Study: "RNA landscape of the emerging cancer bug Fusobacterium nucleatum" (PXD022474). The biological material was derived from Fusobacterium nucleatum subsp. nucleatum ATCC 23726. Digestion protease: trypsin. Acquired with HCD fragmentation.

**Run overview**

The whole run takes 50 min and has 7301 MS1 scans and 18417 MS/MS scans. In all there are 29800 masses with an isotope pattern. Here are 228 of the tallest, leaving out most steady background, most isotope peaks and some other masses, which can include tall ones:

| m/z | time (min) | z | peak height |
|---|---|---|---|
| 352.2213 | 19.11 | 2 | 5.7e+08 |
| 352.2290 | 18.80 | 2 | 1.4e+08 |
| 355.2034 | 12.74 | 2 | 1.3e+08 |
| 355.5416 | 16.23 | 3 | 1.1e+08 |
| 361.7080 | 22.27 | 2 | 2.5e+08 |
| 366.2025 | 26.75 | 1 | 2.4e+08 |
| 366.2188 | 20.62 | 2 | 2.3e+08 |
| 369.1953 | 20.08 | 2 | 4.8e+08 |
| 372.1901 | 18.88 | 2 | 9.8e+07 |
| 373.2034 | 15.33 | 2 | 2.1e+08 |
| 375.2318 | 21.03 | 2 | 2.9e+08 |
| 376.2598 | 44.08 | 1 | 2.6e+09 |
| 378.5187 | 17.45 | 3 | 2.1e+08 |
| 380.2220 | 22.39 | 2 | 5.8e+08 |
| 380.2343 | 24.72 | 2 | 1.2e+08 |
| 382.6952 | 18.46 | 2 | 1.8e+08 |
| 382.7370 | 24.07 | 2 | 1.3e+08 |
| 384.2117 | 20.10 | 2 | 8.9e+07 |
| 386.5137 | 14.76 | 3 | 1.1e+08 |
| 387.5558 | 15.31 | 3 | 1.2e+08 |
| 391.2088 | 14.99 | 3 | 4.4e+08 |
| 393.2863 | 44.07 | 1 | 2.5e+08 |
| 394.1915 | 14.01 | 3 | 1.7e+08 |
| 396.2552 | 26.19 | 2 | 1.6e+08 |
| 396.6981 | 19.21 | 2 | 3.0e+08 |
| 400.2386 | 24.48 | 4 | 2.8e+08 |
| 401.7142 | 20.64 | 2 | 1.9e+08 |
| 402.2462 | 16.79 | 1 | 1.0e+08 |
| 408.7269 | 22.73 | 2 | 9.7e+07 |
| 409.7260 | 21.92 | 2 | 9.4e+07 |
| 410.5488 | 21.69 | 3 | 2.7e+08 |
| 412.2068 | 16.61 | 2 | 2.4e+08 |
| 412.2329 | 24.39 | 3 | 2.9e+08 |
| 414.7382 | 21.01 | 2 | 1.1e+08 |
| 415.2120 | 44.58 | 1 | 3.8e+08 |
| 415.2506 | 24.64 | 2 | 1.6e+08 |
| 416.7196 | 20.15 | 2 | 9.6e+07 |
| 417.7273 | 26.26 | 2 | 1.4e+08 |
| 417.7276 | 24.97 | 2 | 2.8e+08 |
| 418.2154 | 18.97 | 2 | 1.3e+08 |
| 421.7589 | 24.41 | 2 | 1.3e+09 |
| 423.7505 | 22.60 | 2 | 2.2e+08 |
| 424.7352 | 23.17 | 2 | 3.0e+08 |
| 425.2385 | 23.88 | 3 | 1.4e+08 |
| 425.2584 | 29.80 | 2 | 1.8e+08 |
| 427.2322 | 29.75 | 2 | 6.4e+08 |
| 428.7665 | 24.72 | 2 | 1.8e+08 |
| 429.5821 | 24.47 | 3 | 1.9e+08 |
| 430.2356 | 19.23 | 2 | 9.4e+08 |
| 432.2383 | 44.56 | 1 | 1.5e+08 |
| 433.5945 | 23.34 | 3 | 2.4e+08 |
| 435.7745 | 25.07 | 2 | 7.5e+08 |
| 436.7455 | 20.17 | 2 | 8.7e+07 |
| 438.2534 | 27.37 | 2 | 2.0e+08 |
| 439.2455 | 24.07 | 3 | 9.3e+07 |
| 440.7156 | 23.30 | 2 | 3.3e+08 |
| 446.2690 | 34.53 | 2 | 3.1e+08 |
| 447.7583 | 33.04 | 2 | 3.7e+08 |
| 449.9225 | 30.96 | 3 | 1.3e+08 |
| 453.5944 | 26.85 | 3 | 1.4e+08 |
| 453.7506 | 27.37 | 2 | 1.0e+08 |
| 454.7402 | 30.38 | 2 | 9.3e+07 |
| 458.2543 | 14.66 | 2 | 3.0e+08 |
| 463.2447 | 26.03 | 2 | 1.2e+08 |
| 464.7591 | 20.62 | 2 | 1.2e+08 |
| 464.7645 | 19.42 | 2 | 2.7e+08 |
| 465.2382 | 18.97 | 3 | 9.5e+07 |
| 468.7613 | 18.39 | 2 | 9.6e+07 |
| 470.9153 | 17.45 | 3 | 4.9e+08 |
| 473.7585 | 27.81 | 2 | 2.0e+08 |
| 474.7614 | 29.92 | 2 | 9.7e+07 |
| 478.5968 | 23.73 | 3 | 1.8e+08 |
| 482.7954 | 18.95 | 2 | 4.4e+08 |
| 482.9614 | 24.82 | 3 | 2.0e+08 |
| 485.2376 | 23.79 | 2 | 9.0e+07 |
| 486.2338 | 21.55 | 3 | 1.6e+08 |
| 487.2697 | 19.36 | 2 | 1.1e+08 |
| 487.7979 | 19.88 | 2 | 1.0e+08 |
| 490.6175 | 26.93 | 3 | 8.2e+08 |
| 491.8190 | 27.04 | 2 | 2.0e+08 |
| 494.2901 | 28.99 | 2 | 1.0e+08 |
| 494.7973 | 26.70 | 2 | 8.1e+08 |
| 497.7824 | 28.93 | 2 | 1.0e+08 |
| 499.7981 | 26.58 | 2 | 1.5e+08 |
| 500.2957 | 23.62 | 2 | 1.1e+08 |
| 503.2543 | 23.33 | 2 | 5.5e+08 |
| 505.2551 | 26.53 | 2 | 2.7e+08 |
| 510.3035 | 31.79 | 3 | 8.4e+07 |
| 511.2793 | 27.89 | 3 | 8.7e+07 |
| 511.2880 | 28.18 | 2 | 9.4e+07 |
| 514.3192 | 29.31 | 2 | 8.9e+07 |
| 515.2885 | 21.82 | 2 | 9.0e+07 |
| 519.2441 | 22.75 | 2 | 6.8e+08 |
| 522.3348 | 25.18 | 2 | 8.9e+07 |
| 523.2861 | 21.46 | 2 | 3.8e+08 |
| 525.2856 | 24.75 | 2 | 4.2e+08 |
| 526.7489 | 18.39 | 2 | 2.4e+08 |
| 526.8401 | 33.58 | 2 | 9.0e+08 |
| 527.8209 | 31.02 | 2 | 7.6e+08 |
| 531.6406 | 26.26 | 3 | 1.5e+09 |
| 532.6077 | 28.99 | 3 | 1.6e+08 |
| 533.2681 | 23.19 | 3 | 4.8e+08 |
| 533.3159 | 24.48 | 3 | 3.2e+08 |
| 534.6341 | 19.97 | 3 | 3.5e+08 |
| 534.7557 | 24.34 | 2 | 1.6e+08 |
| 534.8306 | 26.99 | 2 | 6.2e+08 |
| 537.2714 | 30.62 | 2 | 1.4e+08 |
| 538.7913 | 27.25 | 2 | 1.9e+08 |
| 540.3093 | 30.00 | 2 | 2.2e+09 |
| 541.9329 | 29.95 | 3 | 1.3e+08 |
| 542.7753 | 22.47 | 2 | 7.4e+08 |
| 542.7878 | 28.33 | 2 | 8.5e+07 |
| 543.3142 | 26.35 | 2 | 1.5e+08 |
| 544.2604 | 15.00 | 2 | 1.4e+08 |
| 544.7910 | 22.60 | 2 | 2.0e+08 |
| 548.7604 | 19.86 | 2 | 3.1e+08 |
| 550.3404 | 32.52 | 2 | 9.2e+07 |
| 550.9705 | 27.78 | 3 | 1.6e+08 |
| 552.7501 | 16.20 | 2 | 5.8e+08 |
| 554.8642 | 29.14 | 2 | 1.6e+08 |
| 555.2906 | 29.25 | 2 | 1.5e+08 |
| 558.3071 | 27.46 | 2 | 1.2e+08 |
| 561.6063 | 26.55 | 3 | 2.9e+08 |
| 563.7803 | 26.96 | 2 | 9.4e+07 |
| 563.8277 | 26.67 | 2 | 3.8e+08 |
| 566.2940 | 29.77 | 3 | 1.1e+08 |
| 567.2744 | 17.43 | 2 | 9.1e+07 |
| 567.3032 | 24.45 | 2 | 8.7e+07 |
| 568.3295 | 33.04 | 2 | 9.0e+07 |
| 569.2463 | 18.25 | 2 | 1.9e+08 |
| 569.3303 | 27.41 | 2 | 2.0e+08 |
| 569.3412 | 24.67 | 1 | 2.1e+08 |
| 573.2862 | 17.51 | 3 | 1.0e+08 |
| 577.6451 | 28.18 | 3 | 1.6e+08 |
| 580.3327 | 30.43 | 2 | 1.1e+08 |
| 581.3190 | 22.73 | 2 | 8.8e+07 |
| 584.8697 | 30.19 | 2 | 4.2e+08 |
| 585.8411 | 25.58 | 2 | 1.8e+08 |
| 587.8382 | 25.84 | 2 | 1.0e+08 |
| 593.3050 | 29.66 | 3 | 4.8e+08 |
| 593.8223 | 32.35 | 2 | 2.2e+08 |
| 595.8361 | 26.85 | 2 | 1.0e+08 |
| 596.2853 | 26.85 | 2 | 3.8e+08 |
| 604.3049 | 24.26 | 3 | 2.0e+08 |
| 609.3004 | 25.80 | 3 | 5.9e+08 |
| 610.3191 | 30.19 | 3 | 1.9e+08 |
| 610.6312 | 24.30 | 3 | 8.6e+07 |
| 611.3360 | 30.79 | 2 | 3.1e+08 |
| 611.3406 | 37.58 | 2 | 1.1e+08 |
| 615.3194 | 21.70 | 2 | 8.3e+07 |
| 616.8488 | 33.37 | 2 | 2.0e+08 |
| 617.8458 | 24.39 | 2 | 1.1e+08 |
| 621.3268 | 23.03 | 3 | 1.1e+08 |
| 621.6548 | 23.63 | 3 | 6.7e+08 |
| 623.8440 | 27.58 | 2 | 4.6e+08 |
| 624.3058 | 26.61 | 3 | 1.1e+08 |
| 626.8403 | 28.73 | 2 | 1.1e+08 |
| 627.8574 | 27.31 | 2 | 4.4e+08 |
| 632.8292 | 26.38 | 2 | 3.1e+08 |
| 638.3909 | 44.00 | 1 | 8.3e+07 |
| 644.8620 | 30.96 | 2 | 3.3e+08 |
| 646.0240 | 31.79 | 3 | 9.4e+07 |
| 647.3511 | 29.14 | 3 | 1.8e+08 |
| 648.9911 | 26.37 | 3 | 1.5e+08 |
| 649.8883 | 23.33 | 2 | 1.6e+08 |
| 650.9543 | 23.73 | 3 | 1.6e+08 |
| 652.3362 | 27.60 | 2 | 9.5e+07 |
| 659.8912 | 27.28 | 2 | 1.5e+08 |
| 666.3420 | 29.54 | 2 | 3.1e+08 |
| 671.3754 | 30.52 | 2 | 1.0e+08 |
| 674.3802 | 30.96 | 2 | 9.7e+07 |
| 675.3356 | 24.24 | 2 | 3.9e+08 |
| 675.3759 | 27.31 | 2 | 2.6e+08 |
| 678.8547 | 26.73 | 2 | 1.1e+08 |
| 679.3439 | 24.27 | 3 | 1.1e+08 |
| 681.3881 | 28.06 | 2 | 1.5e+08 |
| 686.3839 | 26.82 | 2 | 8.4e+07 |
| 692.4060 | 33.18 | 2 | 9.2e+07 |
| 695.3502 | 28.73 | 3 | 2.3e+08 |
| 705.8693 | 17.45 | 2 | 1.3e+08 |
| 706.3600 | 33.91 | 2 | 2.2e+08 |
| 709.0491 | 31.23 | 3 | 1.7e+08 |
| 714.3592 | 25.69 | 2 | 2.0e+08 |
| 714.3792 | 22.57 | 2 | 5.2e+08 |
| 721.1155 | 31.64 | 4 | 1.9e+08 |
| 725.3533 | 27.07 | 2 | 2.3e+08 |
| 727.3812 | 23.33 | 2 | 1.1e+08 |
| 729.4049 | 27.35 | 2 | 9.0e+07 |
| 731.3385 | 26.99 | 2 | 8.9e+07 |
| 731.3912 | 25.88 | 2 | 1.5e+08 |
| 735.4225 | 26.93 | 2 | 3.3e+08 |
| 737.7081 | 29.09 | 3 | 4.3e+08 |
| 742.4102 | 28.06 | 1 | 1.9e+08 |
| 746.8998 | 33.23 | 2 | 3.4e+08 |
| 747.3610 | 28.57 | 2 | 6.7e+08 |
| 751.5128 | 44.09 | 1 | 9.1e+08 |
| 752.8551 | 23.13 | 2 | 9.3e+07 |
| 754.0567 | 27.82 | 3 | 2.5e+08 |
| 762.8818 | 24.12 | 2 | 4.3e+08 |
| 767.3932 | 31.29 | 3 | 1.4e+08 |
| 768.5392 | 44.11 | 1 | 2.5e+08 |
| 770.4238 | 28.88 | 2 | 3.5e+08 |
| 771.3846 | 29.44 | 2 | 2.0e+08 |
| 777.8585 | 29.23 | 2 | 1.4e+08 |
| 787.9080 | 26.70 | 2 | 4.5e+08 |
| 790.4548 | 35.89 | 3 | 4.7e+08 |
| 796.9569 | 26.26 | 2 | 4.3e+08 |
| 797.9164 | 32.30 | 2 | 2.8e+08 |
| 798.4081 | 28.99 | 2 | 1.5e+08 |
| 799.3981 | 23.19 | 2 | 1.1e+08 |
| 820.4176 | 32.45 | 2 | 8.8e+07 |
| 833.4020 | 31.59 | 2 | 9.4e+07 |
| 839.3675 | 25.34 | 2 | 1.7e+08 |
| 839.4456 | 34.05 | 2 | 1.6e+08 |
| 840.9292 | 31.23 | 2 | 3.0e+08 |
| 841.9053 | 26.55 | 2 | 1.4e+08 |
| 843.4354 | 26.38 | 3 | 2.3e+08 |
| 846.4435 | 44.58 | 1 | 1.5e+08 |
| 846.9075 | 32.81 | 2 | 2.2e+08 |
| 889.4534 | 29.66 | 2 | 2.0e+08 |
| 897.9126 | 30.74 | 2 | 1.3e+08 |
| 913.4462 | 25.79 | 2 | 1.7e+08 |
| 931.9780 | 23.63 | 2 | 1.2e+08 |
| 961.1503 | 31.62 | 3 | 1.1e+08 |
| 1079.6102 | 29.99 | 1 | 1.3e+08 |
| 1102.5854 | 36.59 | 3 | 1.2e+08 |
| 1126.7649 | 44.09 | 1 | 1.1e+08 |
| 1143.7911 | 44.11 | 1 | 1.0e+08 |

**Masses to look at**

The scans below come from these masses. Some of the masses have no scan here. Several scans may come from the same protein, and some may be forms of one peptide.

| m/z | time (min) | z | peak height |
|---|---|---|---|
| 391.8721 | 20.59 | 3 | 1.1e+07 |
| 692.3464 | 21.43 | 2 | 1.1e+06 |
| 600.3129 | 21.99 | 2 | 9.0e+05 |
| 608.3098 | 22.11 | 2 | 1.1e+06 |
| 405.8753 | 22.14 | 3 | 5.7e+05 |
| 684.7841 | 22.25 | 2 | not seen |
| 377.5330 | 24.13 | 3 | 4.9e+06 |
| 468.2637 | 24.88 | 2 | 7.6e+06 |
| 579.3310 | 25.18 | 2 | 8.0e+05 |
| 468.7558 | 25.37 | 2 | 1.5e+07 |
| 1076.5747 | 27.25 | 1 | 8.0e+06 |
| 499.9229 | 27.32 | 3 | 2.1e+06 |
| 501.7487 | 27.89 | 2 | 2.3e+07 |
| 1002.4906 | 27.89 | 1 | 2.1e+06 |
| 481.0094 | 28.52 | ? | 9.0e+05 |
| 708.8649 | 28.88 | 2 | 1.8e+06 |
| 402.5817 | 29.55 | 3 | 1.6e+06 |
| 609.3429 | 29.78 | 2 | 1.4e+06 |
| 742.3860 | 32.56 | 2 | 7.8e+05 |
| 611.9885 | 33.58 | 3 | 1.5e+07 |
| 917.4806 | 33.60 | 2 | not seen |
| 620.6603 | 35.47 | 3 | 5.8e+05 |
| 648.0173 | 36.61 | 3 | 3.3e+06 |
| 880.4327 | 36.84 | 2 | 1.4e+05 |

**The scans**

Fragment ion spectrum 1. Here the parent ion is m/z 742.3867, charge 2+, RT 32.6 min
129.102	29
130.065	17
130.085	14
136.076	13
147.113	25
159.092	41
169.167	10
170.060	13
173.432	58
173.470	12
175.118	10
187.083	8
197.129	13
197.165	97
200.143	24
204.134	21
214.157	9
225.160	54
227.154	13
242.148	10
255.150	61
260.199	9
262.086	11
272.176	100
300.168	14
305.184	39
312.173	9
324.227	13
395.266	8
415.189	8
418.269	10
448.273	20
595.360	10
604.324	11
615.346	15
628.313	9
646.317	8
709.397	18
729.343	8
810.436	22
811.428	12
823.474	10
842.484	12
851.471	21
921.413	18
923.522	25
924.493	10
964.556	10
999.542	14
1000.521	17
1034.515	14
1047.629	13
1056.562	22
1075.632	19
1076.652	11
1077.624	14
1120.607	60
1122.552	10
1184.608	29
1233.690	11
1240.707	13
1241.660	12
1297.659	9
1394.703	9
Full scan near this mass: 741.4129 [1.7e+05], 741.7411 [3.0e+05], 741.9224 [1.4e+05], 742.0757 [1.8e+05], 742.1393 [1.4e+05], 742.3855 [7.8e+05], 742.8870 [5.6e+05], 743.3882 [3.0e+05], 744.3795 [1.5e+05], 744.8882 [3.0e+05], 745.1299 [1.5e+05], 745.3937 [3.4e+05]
Peak assignments: {"y1": 147.113, "y2": 260.199, "y4": 448.273, "y6": 709.397, "y7": 810.436, "y8": 923.522, "y11": 1184.608, "y12": 1297.659, "b2": 300.168, "y1-18": 129.102, "y1-17": 130.085, "y11-64": 1120.607, "y12-64": 1233.690, "a2": 272.176, "int. GGM[Oxidation]": 262.086, "imm. W": 159.092}
What it could be:
1. WLGGM[Oxidation]LTNFSTIK, 0.99

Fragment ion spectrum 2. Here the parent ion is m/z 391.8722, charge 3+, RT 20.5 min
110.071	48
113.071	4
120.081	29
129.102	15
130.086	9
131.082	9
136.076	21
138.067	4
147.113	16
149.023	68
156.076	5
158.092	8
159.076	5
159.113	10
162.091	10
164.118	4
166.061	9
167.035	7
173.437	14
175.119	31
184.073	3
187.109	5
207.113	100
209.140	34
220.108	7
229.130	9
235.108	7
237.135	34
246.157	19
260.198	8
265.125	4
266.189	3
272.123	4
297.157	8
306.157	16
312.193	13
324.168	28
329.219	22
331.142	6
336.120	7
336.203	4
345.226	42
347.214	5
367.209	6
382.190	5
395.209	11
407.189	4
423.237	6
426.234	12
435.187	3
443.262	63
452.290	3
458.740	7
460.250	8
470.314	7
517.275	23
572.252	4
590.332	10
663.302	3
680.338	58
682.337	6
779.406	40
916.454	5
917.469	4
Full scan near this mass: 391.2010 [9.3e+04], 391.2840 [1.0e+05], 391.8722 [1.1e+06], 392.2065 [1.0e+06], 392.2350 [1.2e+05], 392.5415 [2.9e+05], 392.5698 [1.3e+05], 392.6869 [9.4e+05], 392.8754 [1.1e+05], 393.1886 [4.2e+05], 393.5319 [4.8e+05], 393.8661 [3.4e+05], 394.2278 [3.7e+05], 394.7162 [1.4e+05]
Peak assignments: {"y1": 175.119, "y2": 246.157, "y3": 345.226, "y4": 460.250, "y5": 517.275, "y6": 680.338, "y7": 779.406, "y8^2": 458.740, "b2": 159.076, "b4": 395.209, "y1-17": 158.092, "y2-17": 229.130, "a2": 131.082, "a4": 367.209, "int. GDV": 272.123, "int. SVH-18": 306.157, "int. SVH": 324.168, "int. YGD": 336.120, "int. VHV": 336.203, "int. SVHV": 423.237, "int. VYGD": 435.187, "imm. H": 110.071, "imm. Y": 136.076}
What it could be:
1. ASVHVYGDVAR, 0.99

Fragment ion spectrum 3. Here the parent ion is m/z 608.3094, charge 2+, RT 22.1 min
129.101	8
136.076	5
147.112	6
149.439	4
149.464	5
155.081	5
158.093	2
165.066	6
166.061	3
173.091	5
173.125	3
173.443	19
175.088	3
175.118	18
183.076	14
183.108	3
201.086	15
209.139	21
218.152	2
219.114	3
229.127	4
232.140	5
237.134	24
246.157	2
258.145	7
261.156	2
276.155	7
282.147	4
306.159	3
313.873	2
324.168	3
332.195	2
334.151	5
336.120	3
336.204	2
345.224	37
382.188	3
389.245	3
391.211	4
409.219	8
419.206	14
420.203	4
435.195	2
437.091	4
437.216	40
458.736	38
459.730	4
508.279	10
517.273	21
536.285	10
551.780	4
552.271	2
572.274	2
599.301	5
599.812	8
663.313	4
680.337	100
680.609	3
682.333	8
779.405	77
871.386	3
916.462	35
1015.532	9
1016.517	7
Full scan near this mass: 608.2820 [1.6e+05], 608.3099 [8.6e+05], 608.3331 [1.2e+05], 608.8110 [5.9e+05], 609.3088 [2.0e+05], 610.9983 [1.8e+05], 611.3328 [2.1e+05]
Compared with scan 2, the neutral mass is about 42.01 Da heavier. Recurring here: that scan's y1, y2, y3, y5, y6, y7 and y8^2. Shifted by that mass: that scan's b2 to 201.086, b4 to 437.216.
Peak assignments: {"y1": 175.118, "y2": 246.157, "y3": 345.224, "y5": 517.273, "y6": 680.337, "y7": 779.405, "y8": 916.462, "y8^2": 458.736, "y9": 1015.532, "y9^2": 508.279, "y10^2": 551.780, "b2": 201.086, "b4": 437.216, "b5": 536.285, "b8": 871.386, "y1-17": 158.093, "y2-17": 229.127, "y6-17": 663.313, "b2-18": 183.076, "b3-18": 282.147, "b4-18": 419.206, "a2": 173.091, "a4": 409.219, "p-18^2": 599.301, "int. VH-28": 209.139, "int. VH": 237.134, "int. SVH-18": 306.159, "int. SVH": 324.168, "int. YGD": 336.120, "int. VHV": 336.204, "imm. Y": 136.076}
What it could be:
1. [Acetyl]-ASVHVYGDVAR, 0.85

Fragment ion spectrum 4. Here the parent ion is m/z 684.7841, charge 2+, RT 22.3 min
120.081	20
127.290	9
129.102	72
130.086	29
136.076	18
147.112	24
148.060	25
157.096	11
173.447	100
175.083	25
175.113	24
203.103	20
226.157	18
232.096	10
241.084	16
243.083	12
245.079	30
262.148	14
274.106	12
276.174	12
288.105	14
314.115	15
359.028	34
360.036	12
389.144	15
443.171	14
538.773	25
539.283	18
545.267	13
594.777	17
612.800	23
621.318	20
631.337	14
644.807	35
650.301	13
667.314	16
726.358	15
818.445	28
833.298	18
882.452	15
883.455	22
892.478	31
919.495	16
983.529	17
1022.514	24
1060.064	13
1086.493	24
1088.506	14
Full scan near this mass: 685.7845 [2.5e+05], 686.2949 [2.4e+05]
Peak assignments: -
What it could be: no reliable match

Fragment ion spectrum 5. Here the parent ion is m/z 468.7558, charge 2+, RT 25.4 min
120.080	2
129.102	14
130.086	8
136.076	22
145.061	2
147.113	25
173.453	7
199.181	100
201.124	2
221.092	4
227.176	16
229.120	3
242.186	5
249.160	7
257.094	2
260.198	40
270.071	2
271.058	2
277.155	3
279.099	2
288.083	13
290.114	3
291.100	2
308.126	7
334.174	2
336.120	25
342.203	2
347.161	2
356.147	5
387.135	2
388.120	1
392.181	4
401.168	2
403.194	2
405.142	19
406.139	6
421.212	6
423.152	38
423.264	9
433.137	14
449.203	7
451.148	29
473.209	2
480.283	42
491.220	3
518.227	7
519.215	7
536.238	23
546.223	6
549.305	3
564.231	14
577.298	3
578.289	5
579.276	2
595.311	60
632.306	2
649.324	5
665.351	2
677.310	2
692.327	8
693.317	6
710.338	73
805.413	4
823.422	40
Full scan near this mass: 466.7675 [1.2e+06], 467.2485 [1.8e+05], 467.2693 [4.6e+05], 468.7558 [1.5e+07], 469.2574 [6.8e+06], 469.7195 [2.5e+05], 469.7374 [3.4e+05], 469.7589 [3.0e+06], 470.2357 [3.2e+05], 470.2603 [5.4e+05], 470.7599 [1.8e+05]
Peak assignments: {"y1": 147.113, "y2": 260.198, "y3": 423.264, "y4": 480.283, "y5": 595.311, "y6": 710.338, "y7": 823.422, "b2": 227.176, "b3": 342.203, "b6": 677.310, "y1-18": 129.102, "y1-17": 130.086, "y2-18": 242.186, "y5-17": 578.289, "y6-18": 692.327, "y6-17": 693.317, "y6-17^2": 347.161, "y7-18": 805.413, "a2": 199.181, "a6": 649.324, "int. LD-28": 201.124, "int. GY": 221.092, "int. LD": 229.120, "int. YI-28": 249.160, "int. YI": 277.155, "int. DN[Deamidated]G": 288.083, "int. N[Deamidated]GY": 336.120, "int. LDN[Deamidated]G": 401.168, "int. N[Deamidated]GYI": 449.203, "int. DN[Deamidated]GY": 451.148, "imm. Y": 136.076}
What it could be:
1. ILDN[Deamidated]GYIK, 0.99

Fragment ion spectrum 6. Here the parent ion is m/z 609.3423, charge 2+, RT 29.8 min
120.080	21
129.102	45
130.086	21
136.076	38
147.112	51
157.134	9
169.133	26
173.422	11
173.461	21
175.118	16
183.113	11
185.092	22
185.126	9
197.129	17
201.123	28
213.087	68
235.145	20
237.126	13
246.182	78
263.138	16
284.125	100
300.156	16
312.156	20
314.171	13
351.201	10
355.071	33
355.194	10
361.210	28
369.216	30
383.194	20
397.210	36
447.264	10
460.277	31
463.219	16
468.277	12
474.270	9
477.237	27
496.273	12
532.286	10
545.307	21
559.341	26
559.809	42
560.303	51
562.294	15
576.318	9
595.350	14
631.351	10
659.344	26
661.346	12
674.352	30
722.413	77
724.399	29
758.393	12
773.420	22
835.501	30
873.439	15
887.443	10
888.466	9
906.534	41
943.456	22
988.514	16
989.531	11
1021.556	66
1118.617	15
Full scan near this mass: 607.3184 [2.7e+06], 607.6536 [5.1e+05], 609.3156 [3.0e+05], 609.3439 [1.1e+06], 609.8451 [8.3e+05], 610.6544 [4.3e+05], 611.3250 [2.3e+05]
Peak assignments: {"y1": 147.112, "y2": 246.182, "y3": 361.210, "y4": 460.277, "y5": 559.341, "y6": 722.413, "y7": 835.501, "y8": 906.534, "y9": 1021.556, "y10": 1118.617, "y10^2": 559.809, "b2": 197.129, "b3": 312.156, "b4": 383.194, "b5": 496.273, "b6": 659.344, "y1-18": 129.102, "y1-17": 130.086, "a2": 169.133, "a6": 631.351, "int. PD-28": 185.092, "int. PD": 213.087, "int. YV-28": 235.145, "int. YV": 263.138, "int. PDA": 284.125, "int. DAI": 300.156, "int. VVD": 314.171, "int. PDAI": 397.210, "int. AIYV": 447.264, "int. DAIY": 463.219, "int. YVVD": 477.237, "imm. Y": 136.076}
What it could be:
1. VPDAIYVVDVK, 0.99

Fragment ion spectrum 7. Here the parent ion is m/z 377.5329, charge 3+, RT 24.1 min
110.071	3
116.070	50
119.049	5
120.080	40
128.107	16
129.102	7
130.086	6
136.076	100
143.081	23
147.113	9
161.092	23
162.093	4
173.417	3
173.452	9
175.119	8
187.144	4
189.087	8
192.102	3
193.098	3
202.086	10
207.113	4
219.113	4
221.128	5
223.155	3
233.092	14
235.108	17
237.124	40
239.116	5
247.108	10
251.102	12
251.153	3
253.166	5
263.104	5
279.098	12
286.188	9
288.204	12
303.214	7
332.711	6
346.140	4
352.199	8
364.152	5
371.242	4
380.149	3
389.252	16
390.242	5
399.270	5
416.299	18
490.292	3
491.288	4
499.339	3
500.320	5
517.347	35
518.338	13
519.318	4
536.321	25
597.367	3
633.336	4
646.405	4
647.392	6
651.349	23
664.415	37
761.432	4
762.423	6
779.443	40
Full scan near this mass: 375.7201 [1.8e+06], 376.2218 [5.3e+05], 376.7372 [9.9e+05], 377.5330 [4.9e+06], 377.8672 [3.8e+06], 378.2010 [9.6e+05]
Peak assignments: {"y1": 147.113, "y2": 303.214, "y3": 416.299, "y4": 517.347, "y5": 664.415, "y5^2": 332.711, "y6": 779.443, "b2": 189.087, "y1-18": 129.102, "y1-17": 130.086, "y2-17": 286.188, "y3-17": 399.270, "y4-18": 499.339, "y4-17": 500.320, "y5-18": 646.405, "y5-17": 647.392, "y6-18": 761.432, "y6-17": 762.423, "a2": 161.092, "int. DF-28": 235.108, "int. YD-28": 251.102, "int. DF": 263.104, "int. YD": 279.098, "int. DFT-18": 346.140, "int. DFT": 364.152, "int. TLR": 371.242, "int. TYD": 380.149, "imm. F": 120.080, "imm. Y": 136.076}
What it could be:
1. STYDFTLRK, 0.99

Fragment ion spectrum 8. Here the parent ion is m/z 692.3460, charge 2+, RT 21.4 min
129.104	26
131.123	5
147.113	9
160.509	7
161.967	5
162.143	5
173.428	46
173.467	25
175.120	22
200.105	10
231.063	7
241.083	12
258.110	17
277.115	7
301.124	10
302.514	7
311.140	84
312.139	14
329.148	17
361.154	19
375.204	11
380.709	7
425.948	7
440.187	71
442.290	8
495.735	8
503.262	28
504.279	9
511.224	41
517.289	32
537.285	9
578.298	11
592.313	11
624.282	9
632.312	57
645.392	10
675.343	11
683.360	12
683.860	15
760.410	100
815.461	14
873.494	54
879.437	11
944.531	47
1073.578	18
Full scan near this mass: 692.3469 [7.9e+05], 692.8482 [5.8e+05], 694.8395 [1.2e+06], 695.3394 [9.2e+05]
Peak assignments: {"y1": 175.120, "y3": 375.204, "y4": 503.262, "y5": 632.312, "y6": 760.410, "y6^2": 380.709, "y7": 873.494, "y8": 944.531, "y9": 1073.578, "y9^2": 537.285, "b3": 311.140, "b4": 440.187, "b5": 511.224, "y10-18^2": 592.313, "p-18^2": 683.360, "int. AQ": 200.105, "int. QE": 258.110, "int. AQE": 329.148, "p-18^2 isotope": 683.860}
What it could be:
1. [Gln->pyro-Glu]-QAQEAIKEQAER, 0.99

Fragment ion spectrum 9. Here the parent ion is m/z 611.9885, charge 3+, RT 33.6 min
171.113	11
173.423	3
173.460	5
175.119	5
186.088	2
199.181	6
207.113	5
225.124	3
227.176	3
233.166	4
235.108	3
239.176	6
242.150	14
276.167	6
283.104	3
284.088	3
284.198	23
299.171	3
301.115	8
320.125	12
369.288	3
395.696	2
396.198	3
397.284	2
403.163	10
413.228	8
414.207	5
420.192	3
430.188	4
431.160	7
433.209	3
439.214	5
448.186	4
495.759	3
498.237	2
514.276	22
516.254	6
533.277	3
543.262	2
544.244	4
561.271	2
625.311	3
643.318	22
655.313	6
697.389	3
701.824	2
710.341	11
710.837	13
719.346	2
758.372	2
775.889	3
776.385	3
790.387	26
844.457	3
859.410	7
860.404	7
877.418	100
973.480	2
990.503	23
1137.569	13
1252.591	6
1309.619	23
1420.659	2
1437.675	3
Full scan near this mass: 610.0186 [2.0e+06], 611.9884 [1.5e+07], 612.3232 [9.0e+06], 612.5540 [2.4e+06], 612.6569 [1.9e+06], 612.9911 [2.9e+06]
Peak assignments: {"y1": 175.119, "y2": 276.167, "y3": 413.228, "y3^2": 207.113, "y4": 514.276, "y5": 643.318, "y6": 790.387, "y6^2": 395.696, "y7": 877.418, "y7^2": 439.214, "y8": 990.503, "y8^2": 495.759, "y9": 1137.569, "y10": 1252.591, "y11": 1309.619, "y11^2": 655.313, "y12": 1437.675, "y12^2": 719.346, "y13^2": 775.889, "b2": 171.113, "b3": 284.198, "b4": 397.284, "b7": 697.389, "b8": 844.457, "y3-17": 396.198, "y5-18": 625.311, "y7-18": 859.410, "y8-17": 973.480, "y12-17": 1420.659, "y12-18^2": 710.341, "y12-17^2": 710.837, "a4": 369.288, "int. QG": 186.088, "int. IL-28": 199.181, "int. IL": 227.176, "int. SF": 235.108, "int. LQ": 242.150, "int. LQG": 299.171, "int. QGD": 301.115, "int. GDF": 320.125, "int. GDFI": 433.209, "int. QGDF": 448.186, "y13^2 isotope": 776.385}
What it could be:
1. LGILQGDFISFETHTR, 0.99

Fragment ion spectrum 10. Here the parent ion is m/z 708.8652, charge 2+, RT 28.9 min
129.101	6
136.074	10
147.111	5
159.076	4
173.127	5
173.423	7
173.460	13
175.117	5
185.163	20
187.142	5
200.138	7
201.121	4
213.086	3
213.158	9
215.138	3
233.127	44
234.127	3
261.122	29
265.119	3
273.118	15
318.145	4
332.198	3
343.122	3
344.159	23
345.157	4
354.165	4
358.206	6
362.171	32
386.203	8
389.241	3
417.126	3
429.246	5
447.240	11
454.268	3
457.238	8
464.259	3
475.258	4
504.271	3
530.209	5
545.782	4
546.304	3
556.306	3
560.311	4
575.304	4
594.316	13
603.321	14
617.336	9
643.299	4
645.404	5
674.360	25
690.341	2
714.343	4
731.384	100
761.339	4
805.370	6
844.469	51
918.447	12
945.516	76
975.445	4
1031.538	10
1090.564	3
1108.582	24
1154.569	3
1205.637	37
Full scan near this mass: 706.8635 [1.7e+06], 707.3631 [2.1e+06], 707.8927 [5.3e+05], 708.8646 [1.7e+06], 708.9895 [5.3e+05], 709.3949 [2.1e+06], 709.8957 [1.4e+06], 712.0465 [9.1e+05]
Peak assignments: {"y1": 147.111, "y3": 389.241, "y4": 504.271, "y5": 575.304, "y6": 690.341, "y7": 805.370, "y8": 918.447, "y9": 1031.538, "b2": 159.076, "b3": 273.118, "b4": 386.203}
What it could be:
1. SANIILDDADIEK, 0.90
Likely interfering peptide: VLPYTIGGGIGQSR (2+), giving y6 617.336, y7 674.360, y8 731.384, y9 844.469, y10 945.516, y11 1108.582, y12 1205.637

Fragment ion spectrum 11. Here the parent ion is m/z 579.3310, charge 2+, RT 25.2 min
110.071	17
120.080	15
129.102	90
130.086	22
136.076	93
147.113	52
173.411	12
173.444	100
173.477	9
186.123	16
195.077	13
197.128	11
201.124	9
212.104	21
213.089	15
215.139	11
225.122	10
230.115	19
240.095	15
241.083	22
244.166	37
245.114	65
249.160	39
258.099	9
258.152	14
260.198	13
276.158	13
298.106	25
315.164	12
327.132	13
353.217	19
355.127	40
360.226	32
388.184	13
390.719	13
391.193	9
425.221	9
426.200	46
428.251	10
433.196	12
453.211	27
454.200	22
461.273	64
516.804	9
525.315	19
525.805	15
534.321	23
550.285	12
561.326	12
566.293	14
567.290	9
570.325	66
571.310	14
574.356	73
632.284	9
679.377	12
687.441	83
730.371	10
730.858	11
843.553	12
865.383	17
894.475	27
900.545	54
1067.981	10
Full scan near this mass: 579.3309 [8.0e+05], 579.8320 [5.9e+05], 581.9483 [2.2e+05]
Peak assignments: {"y1": 147.113, "y4": 360.226, "y5": 461.273, "y6": 574.356, "y7": 687.441, "y10": 900.545, "y1-18": 129.102, "y1-17": 130.086, "b2-18": 240.095, "b2-17": 241.083, "b3-17": 298.106, "b4-17": 355.127, "b5-18": 453.211, "b5-17": 454.200, "b6-18": 566.293, "b7-18": 679.377, "b10-18": 894.475, "a2": 230.115, "p-18^2": 570.325, "int. LT-18": 197.128, "int. LT": 215.139, "int. TGGV": 315.164}
What it could be:
1. QEGGVILTGGVK, 0.99

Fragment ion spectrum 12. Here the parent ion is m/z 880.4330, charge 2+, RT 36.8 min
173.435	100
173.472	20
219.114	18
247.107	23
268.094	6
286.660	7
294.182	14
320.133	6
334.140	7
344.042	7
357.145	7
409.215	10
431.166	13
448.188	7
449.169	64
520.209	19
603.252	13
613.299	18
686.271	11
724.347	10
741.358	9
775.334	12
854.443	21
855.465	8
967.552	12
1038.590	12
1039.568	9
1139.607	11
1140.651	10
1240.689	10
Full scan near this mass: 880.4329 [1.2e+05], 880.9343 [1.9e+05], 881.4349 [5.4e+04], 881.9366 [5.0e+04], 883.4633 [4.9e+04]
Peak assignments: {"y2": 294.182, "y3": 409.215, "y5": 613.299, "y6": 741.358, "y7": 854.443, "y10": 1139.607, "b2": 247.107, "b3": 334.140, "b4": 449.169, "b5": 520.209, "b6-18": 603.252, "b8-18": 775.334, "a2": 219.114}
What it could be:
1. [Delta:H(2)C(2)]-YGSDATTAILQGFDFK, 0.90

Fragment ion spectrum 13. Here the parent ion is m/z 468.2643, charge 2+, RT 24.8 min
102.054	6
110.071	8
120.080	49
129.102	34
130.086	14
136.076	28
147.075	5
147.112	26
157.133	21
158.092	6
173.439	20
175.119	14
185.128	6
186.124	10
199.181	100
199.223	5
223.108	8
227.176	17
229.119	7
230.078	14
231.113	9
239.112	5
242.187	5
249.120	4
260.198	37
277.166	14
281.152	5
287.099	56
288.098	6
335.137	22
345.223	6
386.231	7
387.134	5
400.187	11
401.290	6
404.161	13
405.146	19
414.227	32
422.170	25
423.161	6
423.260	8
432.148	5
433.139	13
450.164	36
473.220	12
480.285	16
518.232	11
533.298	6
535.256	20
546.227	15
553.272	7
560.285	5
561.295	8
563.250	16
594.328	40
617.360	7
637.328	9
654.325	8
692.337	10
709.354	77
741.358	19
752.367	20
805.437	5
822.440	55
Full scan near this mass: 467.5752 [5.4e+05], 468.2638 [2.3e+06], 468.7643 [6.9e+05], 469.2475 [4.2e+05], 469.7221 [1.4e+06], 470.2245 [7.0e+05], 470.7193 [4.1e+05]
Relative to scan 5, the neutral mass is about 0.98 Da lighter. The peaks in common include that scan's b2, y1, y2, y3 and y4. Moved by the same mass: that scan's y5 to 594.328, y6 to 709.354, y7 to 822.440.
Peak assignments: {"y1": 147.112, "y2": 260.198, "y3": 423.260, "y4": 480.285, "y5": 594.328, "y6": 709.354, "y7": 822.440, "b2": 227.176, "y1-18": 129.102, "y1-17": 130.086, "y2-18": 242.187, "a2": 199.181, "int. DNG": 287.099, "int. NGY": 335.137, "int. LDNG": 400.187, "int. DNGY": 450.164, "imm. Y": 136.076}
What it could be:
1. ILDNGYIK, 0.99

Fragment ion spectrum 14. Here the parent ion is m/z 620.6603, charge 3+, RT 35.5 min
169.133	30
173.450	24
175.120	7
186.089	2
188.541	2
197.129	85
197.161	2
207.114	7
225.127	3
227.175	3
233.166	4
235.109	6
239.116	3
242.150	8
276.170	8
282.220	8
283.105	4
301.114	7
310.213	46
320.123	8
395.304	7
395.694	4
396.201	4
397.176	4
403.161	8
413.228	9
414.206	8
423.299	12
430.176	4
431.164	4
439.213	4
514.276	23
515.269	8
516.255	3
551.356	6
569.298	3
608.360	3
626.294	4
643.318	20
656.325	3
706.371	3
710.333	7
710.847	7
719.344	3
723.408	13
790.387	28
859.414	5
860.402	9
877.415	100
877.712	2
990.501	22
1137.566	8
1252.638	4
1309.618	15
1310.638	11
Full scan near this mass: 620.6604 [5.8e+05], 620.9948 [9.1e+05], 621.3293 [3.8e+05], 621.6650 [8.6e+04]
Compared with scan 9, this peptide measures about 26.02 Da heavier. Shared peaks include that scan's y6, y6^2, y7, y7^2, y8, y9, y11 and y12^2. Shifted by that mass: that scan's b2 to 197.129, b3 to 310.213, b4 to 423.299, b7 to 723.408.
Peak assignments: {"y1": 175.120, "y2": 276.170, "y3": 413.228, "y3^2": 207.114, "y4": 514.276, "y5": 643.318, "y6": 790.387, "y6^2": 395.694, "y7": 877.415, "y7^2": 439.213, "y8": 990.501, "y9": 1137.566, "y9^2": 569.298, "y11": 1309.618, "y12^2": 719.344, "b2": 197.129, "b3": 310.213, "b4": 423.299, "b5": 551.356, "b7": 723.408, "y3-17": 396.201, "y5-17": 626.294, "y7-18": 859.414, "y7-17": 860.402, "y12-18^2": 710.333, "b7-17": 706.371, "a2": 169.133, "a3": 282.220, "a4": 395.304, "int. QG": 186.089, "int. IL": 227.175, "int. SF": 235.109, "int. TH": 239.116, "int. LQ": 242.150, "int. QGD": 301.114, "int. GDF": 320.123}
What it could be:
1. [Delta:H(2)C(2)]-LGILQGDFISFETHTR, 0.90

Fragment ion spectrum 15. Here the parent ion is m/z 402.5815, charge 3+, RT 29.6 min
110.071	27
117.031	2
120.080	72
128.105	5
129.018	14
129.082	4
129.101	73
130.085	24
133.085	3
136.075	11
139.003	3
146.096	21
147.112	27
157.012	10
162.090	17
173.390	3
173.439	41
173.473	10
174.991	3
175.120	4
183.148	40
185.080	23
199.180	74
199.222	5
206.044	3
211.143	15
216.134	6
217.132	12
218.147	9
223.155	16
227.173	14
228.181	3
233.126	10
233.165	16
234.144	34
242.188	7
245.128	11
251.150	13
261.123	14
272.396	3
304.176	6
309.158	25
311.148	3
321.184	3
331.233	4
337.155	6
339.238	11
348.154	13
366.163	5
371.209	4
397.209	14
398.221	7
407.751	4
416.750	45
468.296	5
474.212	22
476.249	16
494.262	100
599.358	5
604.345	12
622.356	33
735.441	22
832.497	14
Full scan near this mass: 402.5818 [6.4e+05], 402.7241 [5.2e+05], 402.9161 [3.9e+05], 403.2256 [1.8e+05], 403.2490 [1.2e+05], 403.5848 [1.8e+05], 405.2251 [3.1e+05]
Peak assignments: {"y1": 147.112, "y2": 234.144, "y3": 397.209, "y4": 494.262, "y5": 622.356, "y6": 735.441, "y7": 832.497, "y7^2": 416.750, "b2": 227.173, "y1-18": 129.101, "y1-17": 130.085, "y2-18": 216.134, "y4-18": 476.249, "y5-18": 604.345, "y7-18^2": 407.751, "a2": 199.180, "int. PL-28": 183.148, "int. PL": 211.143, "int. FP-28": 217.132, "int. PY-28": 233.126, "int. LK": 242.188, "int. FP": 245.128, "int. PY": 261.123, "int. PLK": 339.238, "int. PYS": 348.154, "int. PLKPY": 599.358, "imm. F": 120.080, "imm. Y": 136.075}
What it could be:
1. LIFPLKPYSK, 0.99

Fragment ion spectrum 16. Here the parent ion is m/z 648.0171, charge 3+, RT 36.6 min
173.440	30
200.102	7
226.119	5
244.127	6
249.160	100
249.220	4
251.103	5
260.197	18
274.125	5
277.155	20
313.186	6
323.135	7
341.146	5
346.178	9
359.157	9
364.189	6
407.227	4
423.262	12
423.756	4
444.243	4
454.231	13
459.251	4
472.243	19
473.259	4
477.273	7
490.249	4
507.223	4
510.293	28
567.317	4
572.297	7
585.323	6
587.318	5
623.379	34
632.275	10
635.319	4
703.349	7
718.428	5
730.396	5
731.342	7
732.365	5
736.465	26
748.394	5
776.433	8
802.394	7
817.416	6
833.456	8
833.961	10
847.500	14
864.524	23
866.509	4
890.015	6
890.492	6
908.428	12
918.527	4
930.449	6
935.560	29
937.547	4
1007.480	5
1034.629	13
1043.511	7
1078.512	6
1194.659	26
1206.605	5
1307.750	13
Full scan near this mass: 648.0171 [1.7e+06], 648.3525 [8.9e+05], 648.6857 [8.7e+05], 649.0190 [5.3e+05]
Peak assignments: {"y2": 260.197, "y3": 423.262, "y4": 510.293, "y5": 623.379, "y6": 736.465, "y7": 864.524, "y8": 935.560, "y9": 1034.629, "y10": 1194.659, "y11": 1307.750, "y12^2": 718.428, "y14^2": 833.456, "b2": 277.155, "b6": 748.394, "b7": 908.428, "b8": 1007.480, "b9": 1078.512, "b10": 1206.605, "y7-17": 847.500, "y7-18^2": 423.756, "y8-17": 918.527, "a2": 249.160, "a3": 364.189, "int. SY": 251.103, "int. LC[Carbamidomethyl]": 274.125, "int. AQI": 313.186, "int. DDK": 359.157, "int. LDDK": 472.243, "int. ILSY": 477.273, "y14^2 isotope": 833.961}
What it could be:
1. YLDDKLC[Carbamidomethyl]VAQILSYIK, 0.99

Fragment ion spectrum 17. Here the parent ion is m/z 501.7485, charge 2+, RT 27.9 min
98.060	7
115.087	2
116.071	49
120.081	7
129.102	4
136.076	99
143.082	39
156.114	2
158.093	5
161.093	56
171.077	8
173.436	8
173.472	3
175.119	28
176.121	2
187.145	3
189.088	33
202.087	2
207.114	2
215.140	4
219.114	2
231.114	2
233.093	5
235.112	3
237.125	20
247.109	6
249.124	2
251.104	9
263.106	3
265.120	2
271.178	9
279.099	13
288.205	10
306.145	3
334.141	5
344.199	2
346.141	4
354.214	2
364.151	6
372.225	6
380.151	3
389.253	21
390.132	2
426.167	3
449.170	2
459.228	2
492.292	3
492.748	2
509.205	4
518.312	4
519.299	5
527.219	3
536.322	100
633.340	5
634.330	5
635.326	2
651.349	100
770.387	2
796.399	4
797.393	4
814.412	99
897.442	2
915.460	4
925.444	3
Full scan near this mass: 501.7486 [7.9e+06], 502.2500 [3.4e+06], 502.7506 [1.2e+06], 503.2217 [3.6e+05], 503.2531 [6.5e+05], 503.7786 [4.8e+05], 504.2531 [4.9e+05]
Against scan 7, this peptide measures about 128.09 Da lighter. The peaks in common include scan 7's b2. Moved by the same mass: that scan's y2 to 175.119 (y1 here), y3 to 288.205 (y2 here), y4 to 389.253 (y3 here), y5 to 536.322 (y4 here), y6 to 651.349 (y5 here).
Peak assignments: {"y1": 175.119, "y2": 288.205, "y3": 389.253, "y4": 536.322, "y5": 651.349, "y6": 814.412, "y7": 915.460, "b2": 189.088, "y1-17": 158.093, "y2-17": 271.178, "y3-17": 372.225, "y4-18": 518.312, "y4-17": 519.299, "y5-18": 633.340, "y6-18": 796.399, "y6-17": 797.393, "y7-18": 897.442, "b2-18": 171.077, "b3-18": 334.141, "b4-18": 449.170, "a2": 161.093, "p-18^2": 492.748, "int. TL-28": 187.145, "int. TL": 215.140, "int. FT-18": 231.114, "int. TY-28": 237.125, "int. TY-18": 247.109, "int. FT": 249.124, "int. YD-28": 251.104, "int. DF": 263.106, "int. TY": 265.120, "int. YD": 279.099, "int. DFT-18": 346.141, "int. DFT": 364.151, "int. YDF": 426.167, "int. TYDF": 527.219, "imm. F": 120.081, "imm. Y": 136.076, "y1 isotope": 176.121}
What it could be:
1. STYDFTLR, 0.99

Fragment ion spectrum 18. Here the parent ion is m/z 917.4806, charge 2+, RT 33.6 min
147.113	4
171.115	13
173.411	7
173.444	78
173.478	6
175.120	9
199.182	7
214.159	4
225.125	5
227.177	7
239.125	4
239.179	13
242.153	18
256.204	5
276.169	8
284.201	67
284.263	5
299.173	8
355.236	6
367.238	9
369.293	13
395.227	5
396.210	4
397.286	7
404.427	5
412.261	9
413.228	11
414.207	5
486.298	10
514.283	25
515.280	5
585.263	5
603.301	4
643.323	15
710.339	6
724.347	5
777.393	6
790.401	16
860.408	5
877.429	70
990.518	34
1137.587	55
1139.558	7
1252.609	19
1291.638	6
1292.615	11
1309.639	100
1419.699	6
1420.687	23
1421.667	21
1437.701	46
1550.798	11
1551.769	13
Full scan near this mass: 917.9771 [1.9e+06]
Same neutral mass as scan 9, at another charge and at about the same time. The peaks in common include scan 9's y5, y6, y7, y8, y9, y10, y11 and y12.
Peak assignments: {"y1": 175.120, "y2": 276.169, "y3": 413.228, "y4": 514.283, "y5": 643.323, "y6": 790.401, "y7": 877.429, "y8": 990.518, "y9": 1137.587, "y10": 1252.609, "y11": 1309.639, "y12": 1437.701, "y13": 1550.798, "b2": 171.115, "b3": 284.201, "b4": 397.286, "y3-18": 395.227, "y3-17": 396.210, "y7-17": 860.408, "y11-18": 1291.638, "y11-17": 1292.615, "y12-18": 1419.699, "y12-17": 1420.687, "y12-18^2": 710.339, "a3": 256.204, "a4": 369.293, "int. IL-28": 199.182, "int. LQ-28": 214.159, "int. IL": 227.177, "int. LQ": 242.153, "int. ILQ": 355.236, "int. GILQ": 412.261, "int. LQGD": 414.207}
What it could be:
1. LGILQGDFISFETHTR, 0.99

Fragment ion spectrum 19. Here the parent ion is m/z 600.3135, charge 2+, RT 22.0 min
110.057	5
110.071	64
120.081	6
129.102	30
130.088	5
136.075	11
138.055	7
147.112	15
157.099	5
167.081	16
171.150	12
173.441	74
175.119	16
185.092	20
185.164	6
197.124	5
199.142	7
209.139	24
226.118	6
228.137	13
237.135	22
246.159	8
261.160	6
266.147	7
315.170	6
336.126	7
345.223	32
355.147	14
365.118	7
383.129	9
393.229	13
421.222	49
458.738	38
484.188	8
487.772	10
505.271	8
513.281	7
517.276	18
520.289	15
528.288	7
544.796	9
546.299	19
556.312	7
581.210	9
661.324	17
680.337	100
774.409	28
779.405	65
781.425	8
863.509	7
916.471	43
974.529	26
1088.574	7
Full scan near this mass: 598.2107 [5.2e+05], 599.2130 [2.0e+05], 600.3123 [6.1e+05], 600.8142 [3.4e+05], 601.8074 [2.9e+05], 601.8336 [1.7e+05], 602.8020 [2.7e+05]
Relative to scan 2, this peptide measures about 26.02 Da heavier. Shared peaks include that scan's y1, y2, y3, y5, y6, y7 and y8^2. Moved by the same mass: scan 2's b2 to 185.092, b4 to 421.222.
Peak assignments: {"y1": 175.119, "y2": 246.159, "y3": 345.223, "y5": 517.276, "y6": 680.337, "y7": 779.405, "y8": 916.471, "y8^2": 458.738, "b2": 185.092, "b4": 421.222, "b5": 520.289, "b2-18": 167.081, "b3-18": 266.147, "a2": 157.099, "int. VH-28": 209.139, "int. VH": 237.135, "imm. H": 110.071, "imm. Y": 136.075}
What it could be:
1. [Delta:H(2)C(2)]-ASVHVYGDVAR, 0.85

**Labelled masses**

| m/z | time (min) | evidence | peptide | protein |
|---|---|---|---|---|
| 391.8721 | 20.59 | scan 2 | ASVHVYGDVAR | yhfE |
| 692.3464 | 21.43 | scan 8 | [Gln->pyro-Glu]-QAQEAIKEQAER | rpsB |
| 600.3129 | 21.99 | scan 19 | [Delta:H(2)C(2)]-ASVHVYGDVAR | yhfE |
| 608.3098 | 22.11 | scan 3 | [Acetyl]-ASVHVYGDVAR | yhfE |
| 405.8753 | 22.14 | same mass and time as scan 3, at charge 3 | [Acetyl]-ASVHVYGDVAR | yhfE |
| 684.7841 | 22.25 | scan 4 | unlabelled | - |
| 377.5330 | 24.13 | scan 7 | STYDFTLRK | yhfE |
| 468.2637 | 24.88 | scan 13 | ILDNGYIK | yhfE |
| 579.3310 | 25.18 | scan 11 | QEGGVILTGGVK | aldA |
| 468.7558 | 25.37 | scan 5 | ILDN[Deamidated]GYIK | yhfE |
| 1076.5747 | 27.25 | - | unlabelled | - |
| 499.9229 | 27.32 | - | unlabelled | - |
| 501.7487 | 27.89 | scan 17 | STYDFTLR | yhfE |
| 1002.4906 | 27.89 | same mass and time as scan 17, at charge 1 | STYDFTLR | yhfE |
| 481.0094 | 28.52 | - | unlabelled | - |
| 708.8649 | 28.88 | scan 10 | SANIILDDADIEK | aldA |
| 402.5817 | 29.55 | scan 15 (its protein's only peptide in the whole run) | LIFPLKPYSK | trmU (rests on one peptide) |
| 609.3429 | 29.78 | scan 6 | VPDAIYVVDVK | rpsB |
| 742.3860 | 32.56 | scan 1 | WLGGM[Oxidation]LTNFSTIK | rpsB |
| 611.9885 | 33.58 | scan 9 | LGILQGDFISFETHTR | yhfE |
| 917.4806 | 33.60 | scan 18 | LGILQGDFISFETHTR | yhfE |
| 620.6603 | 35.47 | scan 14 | [Delta:H(2)C(2)]-LGILQGDFISFETHTR | yhfE |
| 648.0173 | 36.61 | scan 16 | YLDDKLC[Carbamidomethyl]VAQILSYIK | yhfE |
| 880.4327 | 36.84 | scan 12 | [Delta:H(2)C(2)]-YGSDATTAILQGFDFK | yhfE |

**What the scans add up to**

- Scans 1, 6 and 8: 3 peptides of Small ribosomal subunit protein uS2 (rpsB, Q8RIH7). These scans cover residues 75-86, 96-108 and 158-168 of its 247 residues.
- Scans 2, 3, 5, 7, 9, 12, 13, 14, 16, 17, 18 and 19: 7 peptides of M42 glutamyl aminopeptidase (yhfE, D5RA41). These scans cover residues 124-134, 160-183, 186-201, 267-275 and 296-311 of its 344 residues.
- Scans 10 and 11: 2 peptides of Aldehyde dehydrogenase (NAD) family protein (aldA, D5RD92). These scans cover residues 257-269 and 346-357 of its 491 residues.